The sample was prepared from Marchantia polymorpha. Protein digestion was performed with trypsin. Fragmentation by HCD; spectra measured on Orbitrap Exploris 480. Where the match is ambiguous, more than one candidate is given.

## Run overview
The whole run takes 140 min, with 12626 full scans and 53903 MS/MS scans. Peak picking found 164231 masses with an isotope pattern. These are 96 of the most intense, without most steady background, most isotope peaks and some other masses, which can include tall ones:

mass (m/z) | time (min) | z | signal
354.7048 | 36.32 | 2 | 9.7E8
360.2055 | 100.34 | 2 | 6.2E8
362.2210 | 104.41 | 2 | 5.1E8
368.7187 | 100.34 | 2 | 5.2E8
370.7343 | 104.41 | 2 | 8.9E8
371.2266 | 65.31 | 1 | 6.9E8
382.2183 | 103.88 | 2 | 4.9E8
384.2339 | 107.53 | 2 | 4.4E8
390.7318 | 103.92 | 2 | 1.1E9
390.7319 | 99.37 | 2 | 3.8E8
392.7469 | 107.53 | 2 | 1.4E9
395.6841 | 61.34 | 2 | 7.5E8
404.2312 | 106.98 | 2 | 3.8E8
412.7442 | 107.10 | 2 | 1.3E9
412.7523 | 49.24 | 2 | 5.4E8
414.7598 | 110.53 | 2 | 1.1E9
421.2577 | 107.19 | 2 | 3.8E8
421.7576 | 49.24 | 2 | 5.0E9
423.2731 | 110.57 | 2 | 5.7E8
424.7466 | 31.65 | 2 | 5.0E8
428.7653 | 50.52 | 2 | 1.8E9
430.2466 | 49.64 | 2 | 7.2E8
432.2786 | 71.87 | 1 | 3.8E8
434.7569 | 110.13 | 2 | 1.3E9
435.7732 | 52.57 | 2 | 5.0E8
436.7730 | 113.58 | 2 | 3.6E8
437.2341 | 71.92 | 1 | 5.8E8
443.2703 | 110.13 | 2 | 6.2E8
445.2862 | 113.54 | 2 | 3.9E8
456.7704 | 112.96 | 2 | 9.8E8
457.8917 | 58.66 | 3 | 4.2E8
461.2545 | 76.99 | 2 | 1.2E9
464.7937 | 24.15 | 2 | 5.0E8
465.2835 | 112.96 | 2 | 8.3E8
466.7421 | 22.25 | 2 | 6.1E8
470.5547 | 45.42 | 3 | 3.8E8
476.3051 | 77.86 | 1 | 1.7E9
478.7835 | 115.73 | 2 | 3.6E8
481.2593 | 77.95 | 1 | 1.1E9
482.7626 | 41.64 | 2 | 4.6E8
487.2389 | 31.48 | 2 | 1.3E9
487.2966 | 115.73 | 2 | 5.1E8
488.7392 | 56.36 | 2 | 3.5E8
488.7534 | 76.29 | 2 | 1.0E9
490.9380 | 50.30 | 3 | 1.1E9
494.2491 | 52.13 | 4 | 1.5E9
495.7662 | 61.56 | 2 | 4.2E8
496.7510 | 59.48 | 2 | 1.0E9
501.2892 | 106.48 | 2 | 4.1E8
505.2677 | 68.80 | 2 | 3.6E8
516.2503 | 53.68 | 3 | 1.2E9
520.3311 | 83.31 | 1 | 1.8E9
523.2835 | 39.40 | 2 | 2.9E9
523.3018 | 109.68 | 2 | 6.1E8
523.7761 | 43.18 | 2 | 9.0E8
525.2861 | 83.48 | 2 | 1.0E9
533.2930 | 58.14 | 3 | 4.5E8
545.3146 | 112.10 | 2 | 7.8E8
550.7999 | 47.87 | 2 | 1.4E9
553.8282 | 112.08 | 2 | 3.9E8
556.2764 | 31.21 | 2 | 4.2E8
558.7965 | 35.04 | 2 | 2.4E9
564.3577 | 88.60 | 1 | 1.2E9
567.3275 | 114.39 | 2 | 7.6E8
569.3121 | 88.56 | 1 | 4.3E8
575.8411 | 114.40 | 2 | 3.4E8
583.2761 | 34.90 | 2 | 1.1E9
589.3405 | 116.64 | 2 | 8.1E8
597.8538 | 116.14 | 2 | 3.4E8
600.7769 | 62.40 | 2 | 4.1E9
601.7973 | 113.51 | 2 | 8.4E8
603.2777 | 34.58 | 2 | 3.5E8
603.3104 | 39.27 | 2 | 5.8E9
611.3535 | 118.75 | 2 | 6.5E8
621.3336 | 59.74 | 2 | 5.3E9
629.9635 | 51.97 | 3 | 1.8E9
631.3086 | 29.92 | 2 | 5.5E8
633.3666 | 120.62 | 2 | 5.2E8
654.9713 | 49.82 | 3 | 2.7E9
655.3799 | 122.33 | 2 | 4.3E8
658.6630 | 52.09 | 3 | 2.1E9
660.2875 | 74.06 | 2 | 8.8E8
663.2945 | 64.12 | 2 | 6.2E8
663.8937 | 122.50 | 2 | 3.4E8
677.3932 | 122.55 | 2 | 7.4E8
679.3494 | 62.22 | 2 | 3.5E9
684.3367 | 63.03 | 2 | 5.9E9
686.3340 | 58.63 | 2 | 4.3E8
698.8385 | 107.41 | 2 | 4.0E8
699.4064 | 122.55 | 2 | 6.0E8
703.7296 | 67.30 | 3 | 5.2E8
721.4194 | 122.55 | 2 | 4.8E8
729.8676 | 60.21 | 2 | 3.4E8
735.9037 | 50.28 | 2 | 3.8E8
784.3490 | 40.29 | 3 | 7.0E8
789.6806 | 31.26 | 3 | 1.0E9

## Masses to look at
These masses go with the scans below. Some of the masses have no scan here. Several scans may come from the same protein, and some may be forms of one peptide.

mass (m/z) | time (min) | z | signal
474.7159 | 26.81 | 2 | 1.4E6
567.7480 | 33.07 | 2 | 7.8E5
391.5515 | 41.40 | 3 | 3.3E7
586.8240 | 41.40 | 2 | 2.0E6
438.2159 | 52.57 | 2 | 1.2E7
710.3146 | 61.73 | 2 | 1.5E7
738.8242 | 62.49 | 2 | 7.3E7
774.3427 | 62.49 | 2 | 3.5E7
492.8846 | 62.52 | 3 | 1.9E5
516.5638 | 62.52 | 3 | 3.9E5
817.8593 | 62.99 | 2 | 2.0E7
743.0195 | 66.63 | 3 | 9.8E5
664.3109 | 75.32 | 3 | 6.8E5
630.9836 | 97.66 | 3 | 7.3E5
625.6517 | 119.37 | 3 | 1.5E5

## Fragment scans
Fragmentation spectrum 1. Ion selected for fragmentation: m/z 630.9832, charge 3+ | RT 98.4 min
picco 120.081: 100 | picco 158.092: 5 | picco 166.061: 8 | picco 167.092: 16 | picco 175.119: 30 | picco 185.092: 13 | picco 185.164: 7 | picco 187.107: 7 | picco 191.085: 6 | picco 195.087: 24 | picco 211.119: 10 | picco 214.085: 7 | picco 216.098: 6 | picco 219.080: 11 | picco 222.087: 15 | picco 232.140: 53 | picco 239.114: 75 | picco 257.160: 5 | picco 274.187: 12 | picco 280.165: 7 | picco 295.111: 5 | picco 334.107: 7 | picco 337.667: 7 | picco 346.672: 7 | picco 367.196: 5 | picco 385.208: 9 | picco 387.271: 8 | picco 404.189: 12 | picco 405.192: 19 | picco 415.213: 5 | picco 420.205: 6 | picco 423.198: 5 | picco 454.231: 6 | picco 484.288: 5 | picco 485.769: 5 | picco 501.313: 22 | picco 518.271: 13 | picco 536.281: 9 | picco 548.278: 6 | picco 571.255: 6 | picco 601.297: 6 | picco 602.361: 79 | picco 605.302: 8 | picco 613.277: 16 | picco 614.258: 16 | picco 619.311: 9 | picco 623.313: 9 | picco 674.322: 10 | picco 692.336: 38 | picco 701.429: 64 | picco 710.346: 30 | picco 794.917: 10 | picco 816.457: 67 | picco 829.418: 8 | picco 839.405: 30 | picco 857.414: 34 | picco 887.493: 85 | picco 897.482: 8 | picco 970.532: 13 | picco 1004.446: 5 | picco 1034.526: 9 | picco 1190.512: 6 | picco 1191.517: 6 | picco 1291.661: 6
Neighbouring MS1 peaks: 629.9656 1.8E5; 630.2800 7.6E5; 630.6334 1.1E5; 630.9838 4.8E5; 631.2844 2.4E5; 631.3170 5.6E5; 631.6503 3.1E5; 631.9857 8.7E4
Peak labels: {"y1 +R": 175.119, "y2 +V": 274.187, "y3 +L": 387.271, "y4 +N": 501.313, "y5 +T": 602.361, "y6 +V": 701.429, "y7 +D": 816.457, "y8 +A": 887.493, "y9 +M[Oxidation]": 1034.526, "b2 +TH": 239.114, "b4 +PS": 423.198, "b5 +I": 536.281, "b6 +S": 623.313, "b7 +S": 710.346, "b8 +F": 857.414, "b9 +M[Oxidation]": 1004.446, "b11 +AD": 1190.512, "y1-17": 158.092, "y2-17": 257.160, "y4-17": 484.288, "y9-64": 970.532, "y12-64": 1291.661, "b4-18": 405.192, "b5-18": 518.271, "b6-18": 605.302, "b7-18": 692.336, "b7-18(2+)": 346.672, "b8-18": 839.405, "b8-18(2+)": 420.205, "a2": 211.119, "a8": 829.418, "int PS": 185.092, "int M[Oxidation]A-28": 191.085, "int TN": 216.098, "int M[Oxidation]A": 219.080, "int FM[Oxidation]": 295.111, "int M[Oxidation]AD": 334.107, "int PSIS": 385.208, "int PSISSF": 619.311, "imm. F": 120.081, "b11 M+1": 1191.517}
Putative IDs:
  THPSISSFM[Oxidation]ADVTNLVR | secure
Source protein: Biotin carboxyl carrier protein of acetyl-CoA carboxylase (AXG93_369s1080, A0A176VSK0)

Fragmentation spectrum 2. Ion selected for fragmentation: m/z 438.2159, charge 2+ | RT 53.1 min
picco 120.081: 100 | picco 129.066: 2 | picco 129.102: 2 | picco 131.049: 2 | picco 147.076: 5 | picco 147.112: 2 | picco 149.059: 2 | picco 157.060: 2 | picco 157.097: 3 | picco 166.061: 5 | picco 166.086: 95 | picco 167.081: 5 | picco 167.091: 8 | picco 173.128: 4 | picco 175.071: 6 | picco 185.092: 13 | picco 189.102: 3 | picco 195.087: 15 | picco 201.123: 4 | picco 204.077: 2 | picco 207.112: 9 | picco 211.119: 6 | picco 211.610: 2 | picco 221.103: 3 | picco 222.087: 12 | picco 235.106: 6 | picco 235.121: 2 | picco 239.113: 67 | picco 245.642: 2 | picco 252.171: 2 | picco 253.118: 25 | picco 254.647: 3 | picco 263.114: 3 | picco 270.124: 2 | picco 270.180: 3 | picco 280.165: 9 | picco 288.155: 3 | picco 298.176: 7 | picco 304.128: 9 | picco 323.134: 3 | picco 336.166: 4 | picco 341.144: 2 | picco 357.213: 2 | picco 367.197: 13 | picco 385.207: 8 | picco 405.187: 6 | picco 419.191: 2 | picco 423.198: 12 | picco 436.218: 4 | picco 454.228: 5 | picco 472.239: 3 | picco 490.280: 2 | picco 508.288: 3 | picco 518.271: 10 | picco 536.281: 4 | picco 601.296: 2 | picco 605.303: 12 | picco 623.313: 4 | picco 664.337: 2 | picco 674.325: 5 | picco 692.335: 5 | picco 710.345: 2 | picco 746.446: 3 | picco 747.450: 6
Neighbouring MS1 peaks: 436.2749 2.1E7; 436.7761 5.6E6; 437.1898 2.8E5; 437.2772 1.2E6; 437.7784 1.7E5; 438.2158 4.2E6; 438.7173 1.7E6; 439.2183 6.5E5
Against scan 1, the neutral mass is about 1015.51 Da lighter. Shared peaks include scan 1's b2, b4, b5, b6 and b7.
Peak labels: {"y1 +F": 166.086, "y2 +S": 253.118, "b2 +TH": 239.113, "b3 +P": 336.166, "b4 +S": 423.198, "b5 +I": 536.281, "b6 +S": 623.313, "b7 +S": 710.345, "y2-18": 235.106, "b2-18": 221.103, "b4-18": 405.187, "b5-18": 518.271, "b6-18": 605.303, "b7-18": 692.335, "a2": 211.119, "a5": 508.288, "int SS-28": 147.076, "int SS-18": 157.060, "int PS-28": 157.097, "int PS-18": 167.081, "int SI-28": 173.128, "int SS": 175.071, "int PS": 185.092, "int SI": 201.123, "int PSI-18": 280.165, "int SIS": 288.155, "int PSI": 298.176, "int PSIS": 385.207, "int PSISS": 472.239, "imm. F": 120.081, "y1 M+1": 167.091}
Putative IDs:
  THPSISSF | secure
Source protein: Biotin carboxyl carrier protein of acetyl-CoA carboxylase (AXG93_369s1080, A0A176VSK0)

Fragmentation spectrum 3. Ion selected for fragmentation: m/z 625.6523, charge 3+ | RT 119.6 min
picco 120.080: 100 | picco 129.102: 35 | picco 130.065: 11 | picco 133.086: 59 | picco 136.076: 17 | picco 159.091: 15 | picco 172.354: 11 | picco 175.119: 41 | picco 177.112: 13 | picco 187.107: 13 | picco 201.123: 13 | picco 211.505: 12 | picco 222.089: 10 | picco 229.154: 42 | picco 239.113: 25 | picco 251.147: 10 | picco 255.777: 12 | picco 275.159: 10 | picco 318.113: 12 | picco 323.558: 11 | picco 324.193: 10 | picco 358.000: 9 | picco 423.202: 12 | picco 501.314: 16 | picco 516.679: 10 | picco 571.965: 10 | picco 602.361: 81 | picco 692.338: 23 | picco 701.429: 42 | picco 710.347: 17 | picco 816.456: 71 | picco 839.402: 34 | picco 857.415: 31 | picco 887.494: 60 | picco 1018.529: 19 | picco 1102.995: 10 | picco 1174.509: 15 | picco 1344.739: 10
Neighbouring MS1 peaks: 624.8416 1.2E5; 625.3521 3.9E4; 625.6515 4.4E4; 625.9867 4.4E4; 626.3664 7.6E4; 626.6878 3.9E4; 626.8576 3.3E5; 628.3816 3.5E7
Compared with scan 1, this peptide measures about 15.99 Da lighter. The peaks in common include scan 1's b7, b8, y1, y4, y5, y6, y7 and y8. Moved by the same mass: that scan's b11 to 1174.509, y9 to 1018.529.
Peak labels: {"y1 +R": 175.119, "y4 +NLV": 501.314, "y5 +T": 602.361, "y6 +V": 701.429, "y7 +D": 816.456, "y8 +A": 887.494, "y9 +M": 1018.529, "b2 +TH": 239.113, "b4 +PS": 423.202, "b7 +ISS": 710.347, "b8 +F": 857.415, "b11 +MAD": 1174.509, "b7-18": 692.338, "b8-18": 839.402, "int SI": 201.123, "int MAD": 318.113, "imm. F": 120.080}
Putative IDs:
  THPSISSFMADVTNLVR | secure
Source protein: Biotin carboxyl carrier protein of acetyl-CoA carboxylase (AXG93_369s1080, A0A176VSK0)

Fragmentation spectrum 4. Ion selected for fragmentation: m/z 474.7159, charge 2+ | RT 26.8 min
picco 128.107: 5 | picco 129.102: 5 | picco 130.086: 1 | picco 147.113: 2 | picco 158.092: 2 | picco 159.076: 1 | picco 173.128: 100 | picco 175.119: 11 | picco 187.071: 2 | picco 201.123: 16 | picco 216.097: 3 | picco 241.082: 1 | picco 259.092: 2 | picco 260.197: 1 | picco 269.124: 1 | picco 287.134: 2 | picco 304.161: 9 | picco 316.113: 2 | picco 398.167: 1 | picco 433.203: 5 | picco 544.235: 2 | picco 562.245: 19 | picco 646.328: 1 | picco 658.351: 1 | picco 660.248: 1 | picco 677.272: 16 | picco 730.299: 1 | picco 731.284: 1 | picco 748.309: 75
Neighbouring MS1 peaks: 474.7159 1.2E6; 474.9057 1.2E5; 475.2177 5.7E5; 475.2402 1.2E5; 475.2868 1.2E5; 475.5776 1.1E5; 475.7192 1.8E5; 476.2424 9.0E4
Peak labels: {"y1 +R": 175.119, "y2 +E": 304.161, "y3 +E": 433.203, "y4 +E": 562.245, "y5 +D": 677.272, "y6 +A": 748.309, "b2 +SI": 201.123, "y1-17": 158.092, "y2-17": 287.134, "y4-18": 544.235, "y5-17": 660.248, "y6-18": 730.299, "y6-17": 731.284, "a2": 173.128, "int AD-28": 159.076, "int AD": 187.071, "int EE-18": 241.082, "int EE": 259.092, "int ADE": 316.113}
Putative IDs:
  SIADEEER | secure
Source protein: Biotin carboxyl carrier protein of acetyl-CoA carboxylase (AXG93_369s1080, A0A176VSK0)

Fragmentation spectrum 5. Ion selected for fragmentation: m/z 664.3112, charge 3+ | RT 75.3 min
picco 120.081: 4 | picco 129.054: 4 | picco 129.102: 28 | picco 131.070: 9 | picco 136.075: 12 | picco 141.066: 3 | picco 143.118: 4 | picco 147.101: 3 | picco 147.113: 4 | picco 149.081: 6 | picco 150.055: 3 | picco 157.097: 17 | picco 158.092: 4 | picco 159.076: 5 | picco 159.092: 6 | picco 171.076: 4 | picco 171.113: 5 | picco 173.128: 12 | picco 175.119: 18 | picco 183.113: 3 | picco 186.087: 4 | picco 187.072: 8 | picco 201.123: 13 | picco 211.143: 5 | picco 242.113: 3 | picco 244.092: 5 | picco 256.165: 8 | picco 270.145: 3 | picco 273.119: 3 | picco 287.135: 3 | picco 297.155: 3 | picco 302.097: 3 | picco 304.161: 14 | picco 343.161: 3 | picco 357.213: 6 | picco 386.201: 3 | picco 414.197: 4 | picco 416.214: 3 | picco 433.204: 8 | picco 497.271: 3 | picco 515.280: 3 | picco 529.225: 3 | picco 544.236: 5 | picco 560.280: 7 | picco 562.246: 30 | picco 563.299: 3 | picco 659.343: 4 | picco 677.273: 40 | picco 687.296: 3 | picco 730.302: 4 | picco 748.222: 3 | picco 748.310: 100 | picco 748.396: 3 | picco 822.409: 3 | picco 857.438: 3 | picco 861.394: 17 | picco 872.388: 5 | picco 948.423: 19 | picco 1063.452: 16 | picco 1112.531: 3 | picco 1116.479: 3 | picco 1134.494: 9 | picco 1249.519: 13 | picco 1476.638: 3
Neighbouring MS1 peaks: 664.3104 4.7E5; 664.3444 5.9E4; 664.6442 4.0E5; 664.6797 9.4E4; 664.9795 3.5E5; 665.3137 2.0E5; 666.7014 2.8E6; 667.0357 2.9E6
Against scan 4, the neutral mass is about 1042.49 Da heavier. Recurring here: scan 4's y1, y2, y3, y4, y5 and y6.
Peak labels: {"y1 +R": 175.119, "y2 +E": 304.161, "y3 +E": 433.204, "y4 +E": 562.246, "y5 +D": 677.273, "y6 +A": 748.310, "y7 +I": 861.394, "y8 +S": 948.423, "y9 +D": 1063.452, "y10 +A": 1134.494, "y11 +D": 1249.519, "y14 +GGL": 1476.638, "b2 +GV": 157.097, "b3 +V": 256.165, "b4 +T": 357.213, "b6 +SA": 515.280, "b10": 857.438, "y1-17": 158.092, "y2-17": 287.135, "y4-18": 544.236, "y6-18": 730.302, "y10-18": 1116.479, "b6-18": 497.271, "a2": 129.102, "int SA-18": 141.066, "int GL-28": 143.118, "int SA": 159.076, "int GL": 171.113, "int VT-28": 173.128, "int VT-18": 183.113, "int AGG": 186.087, "int DA": 187.072, "int VT": 201.123, "int SAGG": 273.119, "int DAD": 302.097, "int GGLD": 343.161}
Putative IDs:
  GVVTSAGGLDADSIADEEER | secure
Source protein: Biotin carboxyl carrier protein of acetyl-CoA carboxylase (AXG93_369s1080, A0A176VSK0)

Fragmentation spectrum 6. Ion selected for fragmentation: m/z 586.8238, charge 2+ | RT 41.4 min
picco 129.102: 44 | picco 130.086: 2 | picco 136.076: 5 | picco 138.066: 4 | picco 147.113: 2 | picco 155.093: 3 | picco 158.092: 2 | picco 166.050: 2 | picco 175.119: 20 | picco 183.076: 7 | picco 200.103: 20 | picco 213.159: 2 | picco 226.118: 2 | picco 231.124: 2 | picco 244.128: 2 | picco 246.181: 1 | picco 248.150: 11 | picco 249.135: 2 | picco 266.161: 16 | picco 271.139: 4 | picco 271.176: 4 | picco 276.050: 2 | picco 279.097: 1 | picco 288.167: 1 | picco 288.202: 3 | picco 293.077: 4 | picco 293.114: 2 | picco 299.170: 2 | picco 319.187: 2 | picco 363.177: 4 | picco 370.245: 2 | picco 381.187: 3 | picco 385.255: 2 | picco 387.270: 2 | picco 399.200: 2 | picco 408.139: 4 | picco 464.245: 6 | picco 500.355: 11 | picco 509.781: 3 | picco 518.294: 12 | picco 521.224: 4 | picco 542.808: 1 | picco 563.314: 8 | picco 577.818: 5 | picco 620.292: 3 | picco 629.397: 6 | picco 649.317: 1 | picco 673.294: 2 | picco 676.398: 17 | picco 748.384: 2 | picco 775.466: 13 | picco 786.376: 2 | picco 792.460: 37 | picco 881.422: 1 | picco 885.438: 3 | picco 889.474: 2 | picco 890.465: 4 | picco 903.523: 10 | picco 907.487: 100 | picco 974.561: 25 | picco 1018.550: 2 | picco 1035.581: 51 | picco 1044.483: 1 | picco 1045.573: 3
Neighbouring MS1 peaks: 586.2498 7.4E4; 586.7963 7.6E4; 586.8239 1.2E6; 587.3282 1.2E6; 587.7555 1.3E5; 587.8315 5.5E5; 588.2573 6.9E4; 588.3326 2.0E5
Peak labels: {"y1 +R": 175.119, "y2 +I": 288.202, "y3 +V": 387.270, "y4 +L": 500.355, "y5 +E": 629.397, "y6 +Y": 792.460, "y7 +D": 907.487, "y8 +K": 1035.581, "y8(2+)": 518.294, "b2 +HK": 266.161, "b3 +D": 381.187, "b5 +YE": 673.294, "b6 +L": 786.376, "b7 +V": 885.438, "y1-17": 158.092, "y2-17": 271.176, "y3-17": 370.245, "y7-18": 889.474, "y7-17": 890.465, "y8-17": 1018.550, "y8-17(2+)": 509.781, "b2-18": 248.150, "b2-17": 249.135, "b3-18": 363.177, "prec-18(2+)": 577.818, "int LV": 213.159, "int KD": 244.128, "int DY": 279.097, "int YE": 293.114, "int DYE": 408.139, "int DYEL": 521.224, "imm. Y": 136.076}
Putative IDs:
  HKDYELVIR | secure
Source protein: Biotin carboxyl carrier protein of acetyl-CoA carboxylase (AXG93_369s1080, A0A176VSK0)

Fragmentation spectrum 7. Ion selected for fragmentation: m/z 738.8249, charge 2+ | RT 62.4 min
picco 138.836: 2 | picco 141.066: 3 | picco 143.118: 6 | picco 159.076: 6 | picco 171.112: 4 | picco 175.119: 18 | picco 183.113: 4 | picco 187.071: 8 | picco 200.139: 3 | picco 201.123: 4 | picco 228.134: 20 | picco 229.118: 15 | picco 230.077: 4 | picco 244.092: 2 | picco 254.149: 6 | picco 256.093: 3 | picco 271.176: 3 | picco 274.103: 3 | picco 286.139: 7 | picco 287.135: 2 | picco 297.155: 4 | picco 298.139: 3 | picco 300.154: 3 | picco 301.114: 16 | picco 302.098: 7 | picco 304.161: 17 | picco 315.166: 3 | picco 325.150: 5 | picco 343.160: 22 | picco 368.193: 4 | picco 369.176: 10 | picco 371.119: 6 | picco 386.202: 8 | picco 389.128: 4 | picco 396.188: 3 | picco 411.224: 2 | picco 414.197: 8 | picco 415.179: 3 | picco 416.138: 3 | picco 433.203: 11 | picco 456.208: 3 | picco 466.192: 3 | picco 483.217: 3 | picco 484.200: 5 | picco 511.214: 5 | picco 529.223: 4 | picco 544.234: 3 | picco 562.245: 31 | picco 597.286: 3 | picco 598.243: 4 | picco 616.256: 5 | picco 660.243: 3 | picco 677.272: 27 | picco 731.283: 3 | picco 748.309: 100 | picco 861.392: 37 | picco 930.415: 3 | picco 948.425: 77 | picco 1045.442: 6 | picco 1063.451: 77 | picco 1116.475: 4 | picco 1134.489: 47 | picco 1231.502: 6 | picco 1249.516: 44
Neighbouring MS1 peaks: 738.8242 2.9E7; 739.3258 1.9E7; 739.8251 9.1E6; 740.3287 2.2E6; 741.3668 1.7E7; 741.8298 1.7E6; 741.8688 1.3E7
Relative to scan 5, the neutral mass is about 514.28 Da lighter. Shared peaks include scan 5's y4, y5, y6, y7, y8, y9, y10 and y11. Shifted by that mass: scan 5's b10 to 343.160 (b4 here).
Peak labels: {"y1 +R": 175.119, "y2 +E": 304.161, "y3 +E": 433.203, "y4 +E": 562.245, "y5 +D": 677.272, "y6 +A": 748.309, "y7 +I": 861.392, "y8 +S": 948.425, "y9 +D": 1063.451, "y10 +A": 1134.489, "y11 +D": 1249.516, "b3 +GGL": 228.134, "b4 +D": 343.160, "b5 +A": 414.197, "b6 +D": 529.223, "b7 +S": 616.256, "y2-17": 287.135, "y4-18": 544.234, "y5-17": 660.243, "y6-17": 731.283, "y8-18": 930.415, "y9-18": 1045.442, "y10-18": 1116.475, "y11-18": 1231.502, "b4-18": 325.150, "b5-18": 396.188, "b6-18": 511.214, "b7-18": 598.243, "a3": 200.139, "a4": 315.166, "a5": 386.202, "int GL-28": 143.118, "int DA-28": 159.076, "int GL": 171.112, "int SI-18": 183.113, "int DA": 187.071, "int SI": 201.123, "int LD": 229.118, "int ADS-18": 256.093, "int ADS": 274.103, "int GLD": 286.139, "int LDA": 300.154, "int DAD": 302.098, "int DADS": 389.128, "int LDAD": 415.179}
Putative IDs:
  GGLDADSIADEEER | secure
Source protein: Biotin carboxyl carrier protein of acetyl-CoA carboxylase (AXG93_369s1080, A0A176VSK0)

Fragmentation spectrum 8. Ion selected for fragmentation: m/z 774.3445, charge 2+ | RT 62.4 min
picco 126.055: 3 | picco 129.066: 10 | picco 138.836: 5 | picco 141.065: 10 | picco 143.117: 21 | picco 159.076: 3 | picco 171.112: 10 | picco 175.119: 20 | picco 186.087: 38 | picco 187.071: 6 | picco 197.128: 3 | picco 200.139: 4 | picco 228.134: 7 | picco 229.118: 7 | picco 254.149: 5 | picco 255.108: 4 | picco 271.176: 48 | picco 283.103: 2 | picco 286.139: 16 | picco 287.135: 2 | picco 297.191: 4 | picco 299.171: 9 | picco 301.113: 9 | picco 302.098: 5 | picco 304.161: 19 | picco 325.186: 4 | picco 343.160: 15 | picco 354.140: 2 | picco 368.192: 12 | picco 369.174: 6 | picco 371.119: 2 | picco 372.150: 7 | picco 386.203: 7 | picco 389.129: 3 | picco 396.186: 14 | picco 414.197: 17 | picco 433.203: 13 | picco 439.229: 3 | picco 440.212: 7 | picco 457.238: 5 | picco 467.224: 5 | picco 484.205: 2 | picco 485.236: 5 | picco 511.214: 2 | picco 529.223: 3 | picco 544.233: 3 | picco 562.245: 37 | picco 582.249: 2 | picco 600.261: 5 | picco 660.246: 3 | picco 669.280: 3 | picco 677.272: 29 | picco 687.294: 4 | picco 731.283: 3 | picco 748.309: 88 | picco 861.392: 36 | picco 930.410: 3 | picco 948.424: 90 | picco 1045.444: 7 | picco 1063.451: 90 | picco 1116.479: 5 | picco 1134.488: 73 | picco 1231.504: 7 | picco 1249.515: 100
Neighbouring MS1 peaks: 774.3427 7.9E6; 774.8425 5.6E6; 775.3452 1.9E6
Against scan 7, the neutral mass is about 71.04 Da heavier. The two peak together, so the shorter may have broken off the longer in the ion source. The peaks in common include that scan's y4, y5, y6, y7, y8, y9, y10 and y11. Shifted by that mass: that scan's b3 to 299.171 (b4 here), b4 to 414.197 (b5 here), b5 to 485.236 (b6 here), b6 to 600.261 (b7 here), b7 to 687.294 (b8 here).
Peak labels: {"y1 +R": 175.119, "y2 +E": 304.161, "y3 +E": 433.203, "y4 +E": 562.245, "y5 +D": 677.272, "y6 +A": 748.309, "y7 +I": 861.392, "y8 +S": 948.424, "y9 +D": 1063.451, "y10 +A": 1134.488, "y11 +D": 1249.515, "b2 +AG": 129.066, "b3 +G": 186.087, "b4 +L": 299.171, "b5 +D": 414.197, "b6 +A": 485.236, "b7 +D": 600.261, "b8 +S": 687.294, "y2-17": 287.135, "y4-18": 544.233, "y5-17": 660.246, "y6-17": 731.283, "y8-18": 930.410, "y9-18": 1045.444, "y10-18": 1116.479, "y11-18": 1231.504, "b5-18": 396.186, "b6-18": 467.224, "b7-18": 582.249, "b8-18": 669.280, "a4": 271.176, "a5": 386.203, "a6": 457.238, "int GL-28": 143.117, "int DA-28": 159.076, "int GL": 171.112, "int DA": 187.071, "int GGL": 228.134, "int LD": 229.118, "int GLD": 286.139, "int DAD": 302.098, "int GGLD": 343.160, "int DADS": 389.129}
Putative IDs:
  AGGLDADSIADEEER | secure
Source protein: Biotin carboxyl carrier protein of acetyl-CoA carboxylase (AXG93_369s1080, A0A176VSK0)

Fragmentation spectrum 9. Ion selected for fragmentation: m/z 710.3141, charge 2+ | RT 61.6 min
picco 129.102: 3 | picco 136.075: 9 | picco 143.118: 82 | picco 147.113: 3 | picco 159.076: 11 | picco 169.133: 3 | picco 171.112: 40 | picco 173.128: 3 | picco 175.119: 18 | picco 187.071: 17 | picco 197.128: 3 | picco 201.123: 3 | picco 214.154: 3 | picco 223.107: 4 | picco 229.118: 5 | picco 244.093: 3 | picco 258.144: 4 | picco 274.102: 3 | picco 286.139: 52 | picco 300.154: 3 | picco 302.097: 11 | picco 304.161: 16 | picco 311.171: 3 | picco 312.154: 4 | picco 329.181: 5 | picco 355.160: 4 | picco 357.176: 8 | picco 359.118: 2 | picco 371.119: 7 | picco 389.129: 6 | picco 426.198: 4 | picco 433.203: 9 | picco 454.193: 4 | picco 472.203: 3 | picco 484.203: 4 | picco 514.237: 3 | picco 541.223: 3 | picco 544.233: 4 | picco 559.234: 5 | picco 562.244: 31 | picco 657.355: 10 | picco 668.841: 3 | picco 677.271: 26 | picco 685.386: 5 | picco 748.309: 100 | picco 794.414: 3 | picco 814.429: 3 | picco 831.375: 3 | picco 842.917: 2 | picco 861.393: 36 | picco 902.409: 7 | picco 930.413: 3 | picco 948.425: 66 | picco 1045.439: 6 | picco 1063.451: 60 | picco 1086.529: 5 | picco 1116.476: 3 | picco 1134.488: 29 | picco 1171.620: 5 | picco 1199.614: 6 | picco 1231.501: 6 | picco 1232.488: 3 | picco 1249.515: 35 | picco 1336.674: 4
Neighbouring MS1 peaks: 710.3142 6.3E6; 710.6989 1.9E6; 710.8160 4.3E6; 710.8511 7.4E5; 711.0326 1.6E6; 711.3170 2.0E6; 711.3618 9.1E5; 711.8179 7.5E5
Against scan 7, the neutral mass is about 57.02 Da lighter. Shared peaks include scan 7's y4, y5, y6, y7, y8, y9, y10 and y11. Moved by the same mass: scan 7's b3 to 171.112 (b2 here), b4 to 286.139 (b3 here), b5 to 357.176 (b4 here), b6 to 472.203 (b5 here), b7 to 559.234 (b6 here).
Peak labels: {"y1 +R": 175.119, "y2 +E": 304.161, "y3 +E": 433.203, "y4 +E": 562.244, "y5 +D": 677.271, "y6 +A": 748.309, "y7 +I": 861.393, "y8 +S": 948.425, "y9 +D": 1063.451, "y10 +A": 1134.488, "y11 +D": 1249.515, "b2 +GL": 171.112, "b3 +D": 286.139, "b4 +A": 357.176, "b5 +D": 472.203, "b6 +S": 559.234, "b11": 1116.476, "y4-18": 544.233, "y8-18": 930.413, "y9-18": 1045.439, "y11-18": 1231.501, "y11-17": 1232.488, "b5-18": 454.193, "b6-18": 541.223, "a2": 143.118, "a3": 258.144, "a4": 329.181, "int DA-28": 159.076, "int SI-28": 173.128, "int DA": 187.071, "int SI": 201.123, "int LD": 229.118, "int ADS": 274.102, "int LDA": 300.154, "int DAD": 302.097, "int DADS": 389.129}
Putative IDs:
  GLDADSIADEEER | secure
Source protein: Biotin carboxyl carrier protein of acetyl-CoA carboxylase (AXG93_369s1080, A0A176VSK0)

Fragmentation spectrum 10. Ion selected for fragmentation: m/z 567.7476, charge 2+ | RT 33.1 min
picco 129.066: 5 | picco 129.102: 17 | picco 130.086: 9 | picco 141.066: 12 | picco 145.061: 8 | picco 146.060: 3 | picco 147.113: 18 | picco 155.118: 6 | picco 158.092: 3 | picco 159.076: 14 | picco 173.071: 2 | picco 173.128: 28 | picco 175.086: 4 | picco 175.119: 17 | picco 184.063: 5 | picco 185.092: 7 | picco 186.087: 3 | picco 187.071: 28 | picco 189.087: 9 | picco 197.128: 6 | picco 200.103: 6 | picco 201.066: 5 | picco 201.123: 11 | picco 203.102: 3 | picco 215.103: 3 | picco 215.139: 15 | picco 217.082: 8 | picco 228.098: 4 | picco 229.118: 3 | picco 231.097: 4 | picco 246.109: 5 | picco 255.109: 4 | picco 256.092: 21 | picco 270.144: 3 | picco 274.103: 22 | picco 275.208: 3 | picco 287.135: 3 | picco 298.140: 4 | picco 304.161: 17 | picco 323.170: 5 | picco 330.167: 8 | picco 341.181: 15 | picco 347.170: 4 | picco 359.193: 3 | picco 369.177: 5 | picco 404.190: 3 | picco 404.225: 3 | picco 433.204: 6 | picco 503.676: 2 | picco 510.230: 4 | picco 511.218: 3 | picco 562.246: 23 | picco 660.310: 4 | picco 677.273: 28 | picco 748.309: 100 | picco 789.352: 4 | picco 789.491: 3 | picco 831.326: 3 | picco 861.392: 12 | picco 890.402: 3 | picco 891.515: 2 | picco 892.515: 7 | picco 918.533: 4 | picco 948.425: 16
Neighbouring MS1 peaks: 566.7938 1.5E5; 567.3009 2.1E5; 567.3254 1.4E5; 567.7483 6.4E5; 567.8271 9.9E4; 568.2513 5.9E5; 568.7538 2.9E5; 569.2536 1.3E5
Against scan 4, the neutral mass is about 186.06 Da heavier. Recurring here: scan 4's y1, y2, y3, y4, y5 and y6.
Peak labels: {"y1 +R": 175.119, "y2 +E": 304.161, "y3 +E": 433.204, "y4 +E": 562.246, "y5 +D": 677.273, "y6 +A": 748.309, "y7 +I": 861.392, "y8 +S": 948.425, "b2 +AD": 187.071, "b3 +S": 274.103, "y1-17": 158.092, "y2-17": 287.135, "b3-18": 256.092, "b4-18": 369.177, "a2": 159.076, "a3": 246.109, "int SI-28": 173.128, "int SI": 201.123}
Putative IDs:
  ADSIADEEER | secure
Source protein: Biotin carboxyl carrier protein of acetyl-CoA carboxylase (AXG93_369s1080, A0A176VSK0)

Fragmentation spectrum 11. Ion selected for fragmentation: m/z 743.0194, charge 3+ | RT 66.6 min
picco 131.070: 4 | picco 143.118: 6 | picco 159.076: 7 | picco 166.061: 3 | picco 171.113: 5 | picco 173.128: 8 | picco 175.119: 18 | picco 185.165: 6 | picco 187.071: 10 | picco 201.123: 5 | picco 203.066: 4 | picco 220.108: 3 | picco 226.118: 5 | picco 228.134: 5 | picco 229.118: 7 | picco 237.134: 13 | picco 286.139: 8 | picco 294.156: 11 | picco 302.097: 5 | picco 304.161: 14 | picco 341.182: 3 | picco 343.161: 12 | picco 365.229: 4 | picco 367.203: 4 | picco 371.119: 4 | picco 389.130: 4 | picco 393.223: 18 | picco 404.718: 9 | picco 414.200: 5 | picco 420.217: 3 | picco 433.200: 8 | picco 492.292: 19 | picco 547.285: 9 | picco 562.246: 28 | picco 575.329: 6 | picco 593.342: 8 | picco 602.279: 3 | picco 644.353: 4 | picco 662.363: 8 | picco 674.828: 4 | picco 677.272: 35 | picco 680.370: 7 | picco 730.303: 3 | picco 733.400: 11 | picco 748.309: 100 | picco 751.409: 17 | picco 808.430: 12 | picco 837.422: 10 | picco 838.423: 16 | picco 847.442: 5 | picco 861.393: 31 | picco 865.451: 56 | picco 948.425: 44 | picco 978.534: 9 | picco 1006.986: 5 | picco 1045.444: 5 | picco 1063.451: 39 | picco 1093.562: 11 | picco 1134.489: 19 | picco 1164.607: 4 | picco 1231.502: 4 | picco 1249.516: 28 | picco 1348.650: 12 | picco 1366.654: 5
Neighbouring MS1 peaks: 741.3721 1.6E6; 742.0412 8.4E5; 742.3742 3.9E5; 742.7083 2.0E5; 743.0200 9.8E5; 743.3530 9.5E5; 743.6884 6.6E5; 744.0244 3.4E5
Relative to scan 5, the neutral mass is about 236.12 Da heavier. Shared peaks include that scan's y4, y5, y6, y7, y8, y9, y10 and y11. Moved by the same mass: scan 5's b2 to 393.223 (b4 here), b3 to 492.292 (b5 here), b4 to 593.342 (b6 here), b6 to 751.409 (b8 here), b10 to 1093.562 (b12 here).
Peak labels: {"y1 +R": 175.119, "y2 +E": 304.161, "y3 +E": 433.200, "y4 +E": 562.246, "y5 +D": 677.272, "y6 +A": 748.309, "y7 +I": 861.393, "y8 +S": 948.425, "y9 +D": 1063.451, "y10 +A": 1134.489, "y11 +D": 1249.516, "b2 +VH": 237.134, "b3 +G": 294.156, "b4 +V": 393.223, "b5 +V": 492.292, "b6 +T": 593.342, "b7 +S": 680.370, "b8 +A": 751.409, "b9 +G": 808.430, "b9(2+)": 404.718, "b10 +G": 865.451, "b11 +L": 978.534, "b12 +D": 1093.562, "b12(2+)": 547.285, "b13 +A": 1164.607, "b15 +DS": 1366.654, "y6-18": 730.303, "y9-18": 1045.444, "y11-18": 1231.502, "b6-18": 575.329, "b7-18": 662.363, "b8-18": 733.400, "b8-18(2+)": 367.203, "b10-18": 847.442, "b15-18": 1348.650, "b15-18(2+)": 674.828, "a4": 365.229, "int GL-28": 143.118, "int SA": 159.076, "int GL": 171.113, "int VT-28": 173.128, "int DA": 187.071, "int VT": 201.123, "int DS": 203.066, "int GGL": 228.134, "int LD": 229.118, "int GLD": 286.139, "int DAD": 302.097, "int GGLD": 343.161, "int DADS": 389.130}
Putative IDs:
  VHGVVTSAGGLDADSIADEEER | secure
Source protein: Biotin carboxyl carrier protein of acetyl-CoA carboxylase (AXG93_369s1080, A0A176VSK0)

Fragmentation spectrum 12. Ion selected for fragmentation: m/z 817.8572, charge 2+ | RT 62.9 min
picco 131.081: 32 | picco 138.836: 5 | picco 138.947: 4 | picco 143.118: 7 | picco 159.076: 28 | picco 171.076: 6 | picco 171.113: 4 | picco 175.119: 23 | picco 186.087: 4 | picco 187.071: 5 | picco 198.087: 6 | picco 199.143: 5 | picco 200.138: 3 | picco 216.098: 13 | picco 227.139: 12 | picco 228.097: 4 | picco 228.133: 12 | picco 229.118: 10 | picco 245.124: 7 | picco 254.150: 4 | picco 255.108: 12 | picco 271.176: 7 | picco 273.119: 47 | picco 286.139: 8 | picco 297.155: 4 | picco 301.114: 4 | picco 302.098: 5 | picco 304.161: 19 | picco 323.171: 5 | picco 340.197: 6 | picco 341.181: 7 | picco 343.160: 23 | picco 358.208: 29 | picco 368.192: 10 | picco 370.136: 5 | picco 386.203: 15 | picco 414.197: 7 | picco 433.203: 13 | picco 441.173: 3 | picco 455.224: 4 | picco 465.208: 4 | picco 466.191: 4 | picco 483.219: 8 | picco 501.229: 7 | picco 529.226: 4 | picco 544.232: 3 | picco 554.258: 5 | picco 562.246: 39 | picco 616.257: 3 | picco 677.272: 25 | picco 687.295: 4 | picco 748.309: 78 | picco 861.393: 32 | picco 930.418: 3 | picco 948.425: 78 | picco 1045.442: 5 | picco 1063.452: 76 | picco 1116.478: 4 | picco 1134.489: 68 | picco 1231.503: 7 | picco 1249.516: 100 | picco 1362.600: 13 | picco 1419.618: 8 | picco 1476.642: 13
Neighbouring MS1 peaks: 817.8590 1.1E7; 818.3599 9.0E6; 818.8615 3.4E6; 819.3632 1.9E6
Relative to scan 8, this peptide measures about 87.03 Da heavier. Recurring here: that scan's y4, y5, y6, y7, y8, y9, y10 and y11. Moved by the same mass: scan 8's b2 to 216.098 (b3 here), b3 to 273.119 (b4 here), b4 to 386.203 (b5 here), b5 to 501.229 (b6 here), b7 to 687.295 (b8 here).
Peak labels: {"y1 +R": 175.119, "y2 +E": 304.161, "y3 +E": 433.203, "y4 +E": 562.246, "y5 +D": 677.272, "y6 +A": 748.309, "y7 +I": 861.393, "y8 +S": 948.425, "y9 +D": 1063.452, "y10 +A": 1134.489, "y11 +D": 1249.516, "y12 +L": 1362.600, "y13 +G": 1419.618, "y14 +G": 1476.642, "b2 +SA": 159.076, "b3 +G": 216.098, "b4 +G": 273.119, "b5 +L": 386.203, "b6 +D": 501.229, "b8 +AD": 687.295, "y4-18": 544.232, "y8-18": 930.418, "y9-18": 1045.442, "y10-18": 1116.478, "y11-18": 1231.503, "y11-18(2+)": 616.257, "b3-18": 198.087, "b4-18": 255.108, "b5-18": 368.192, "b6-18": 483.219, "b7-18": 554.258, "a2": 131.081, "a4": 245.124, "a5": 358.208, "int GL-28": 143.118, "int GL": 171.113, "int AGG": 186.087, "int DA": 187.071, "int GGL": 228.133, "int LD": 229.118, "int GLD": 286.139, "int DAD": 302.098, "int GGLD": 343.160}
Putative IDs:
  SAGGLDADSIADEEER | secure
Source protein: Biotin carboxyl carrier protein of acetyl-CoA carboxylase (AXG93_369s1080, A0A176VSK0)

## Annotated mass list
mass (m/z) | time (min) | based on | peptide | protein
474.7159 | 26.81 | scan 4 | SIADEEER | Biotin carboxyl carrier protein of acetyl-CoA carboxylase (A0A176VSK0)
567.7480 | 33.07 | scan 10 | ADSIADEEER | Biotin carboxyl carrier protein of acetyl-CoA carboxylase (A0A176VSK0)
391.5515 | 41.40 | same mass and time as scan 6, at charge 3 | HKDYELVIR | Biotin carboxyl carrier protein of acetyl-CoA carboxylase (A0A176VSK0)
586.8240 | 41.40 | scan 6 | HKDYELVIR | Biotin carboxyl carrier protein of acetyl-CoA carboxylase (A0A176VSK0)
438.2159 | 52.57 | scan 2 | THPSISSF | Biotin carboxyl carrier protein of acetyl-CoA carboxylase (A0A176VSK0)
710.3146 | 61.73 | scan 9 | GLDADSIADEEER | Biotin carboxyl carrier protein of acetyl-CoA carboxylase (A0A176VSK0)
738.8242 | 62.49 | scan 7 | GGLDADSIADEEER | Biotin carboxyl carrier protein of acetyl-CoA carboxylase (A0A176VSK0)
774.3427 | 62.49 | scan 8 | AGGLDADSIADEEER | Biotin carboxyl carrier protein of acetyl-CoA carboxylase (A0A176VSK0)
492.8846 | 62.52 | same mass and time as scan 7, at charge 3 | GGLDADSIADEEER | Biotin carboxyl carrier protein of acetyl-CoA carboxylase (A0A176VSK0)
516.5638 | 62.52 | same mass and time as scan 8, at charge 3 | AGGLDADSIADEEER | Biotin carboxyl carrier protein of acetyl-CoA carboxylase (A0A176VSK0)
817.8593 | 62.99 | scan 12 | SAGGLDADSIADEEER | Biotin carboxyl carrier protein of acetyl-CoA carboxylase (A0A176VSK0)
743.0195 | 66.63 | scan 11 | VHGVVTSAGGLDADSIADEEER | Biotin carboxyl carrier protein of acetyl-CoA carboxylase (A0A176VSK0)
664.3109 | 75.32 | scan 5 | GVVTSAGGLDADSIADEEER | Biotin carboxyl carrier protein of acetyl-CoA carboxylase (A0A176VSK0)
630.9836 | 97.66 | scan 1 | THPSISSFM[Oxidation]ADVTNLVR | Biotin carboxyl carrier protein of acetyl-CoA carboxylase (A0A176VSK0)
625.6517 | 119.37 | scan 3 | THPSISSFMADVTNLVR | Biotin carboxyl carrier protein of acetyl-CoA carboxylase (A0A176VSK0)

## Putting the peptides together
- Scans 1, 2, 3, 4, 5, 6, 7, 8, 9, 10, 11 and 12: 11 peptides of Biotin carboxyl carrier protein of acetyl-CoA carboxylase (AXG93_369s1080, A0A176VSK0). These scans cover residues 135-156, 166-182 and 196-204 of its 344 residues.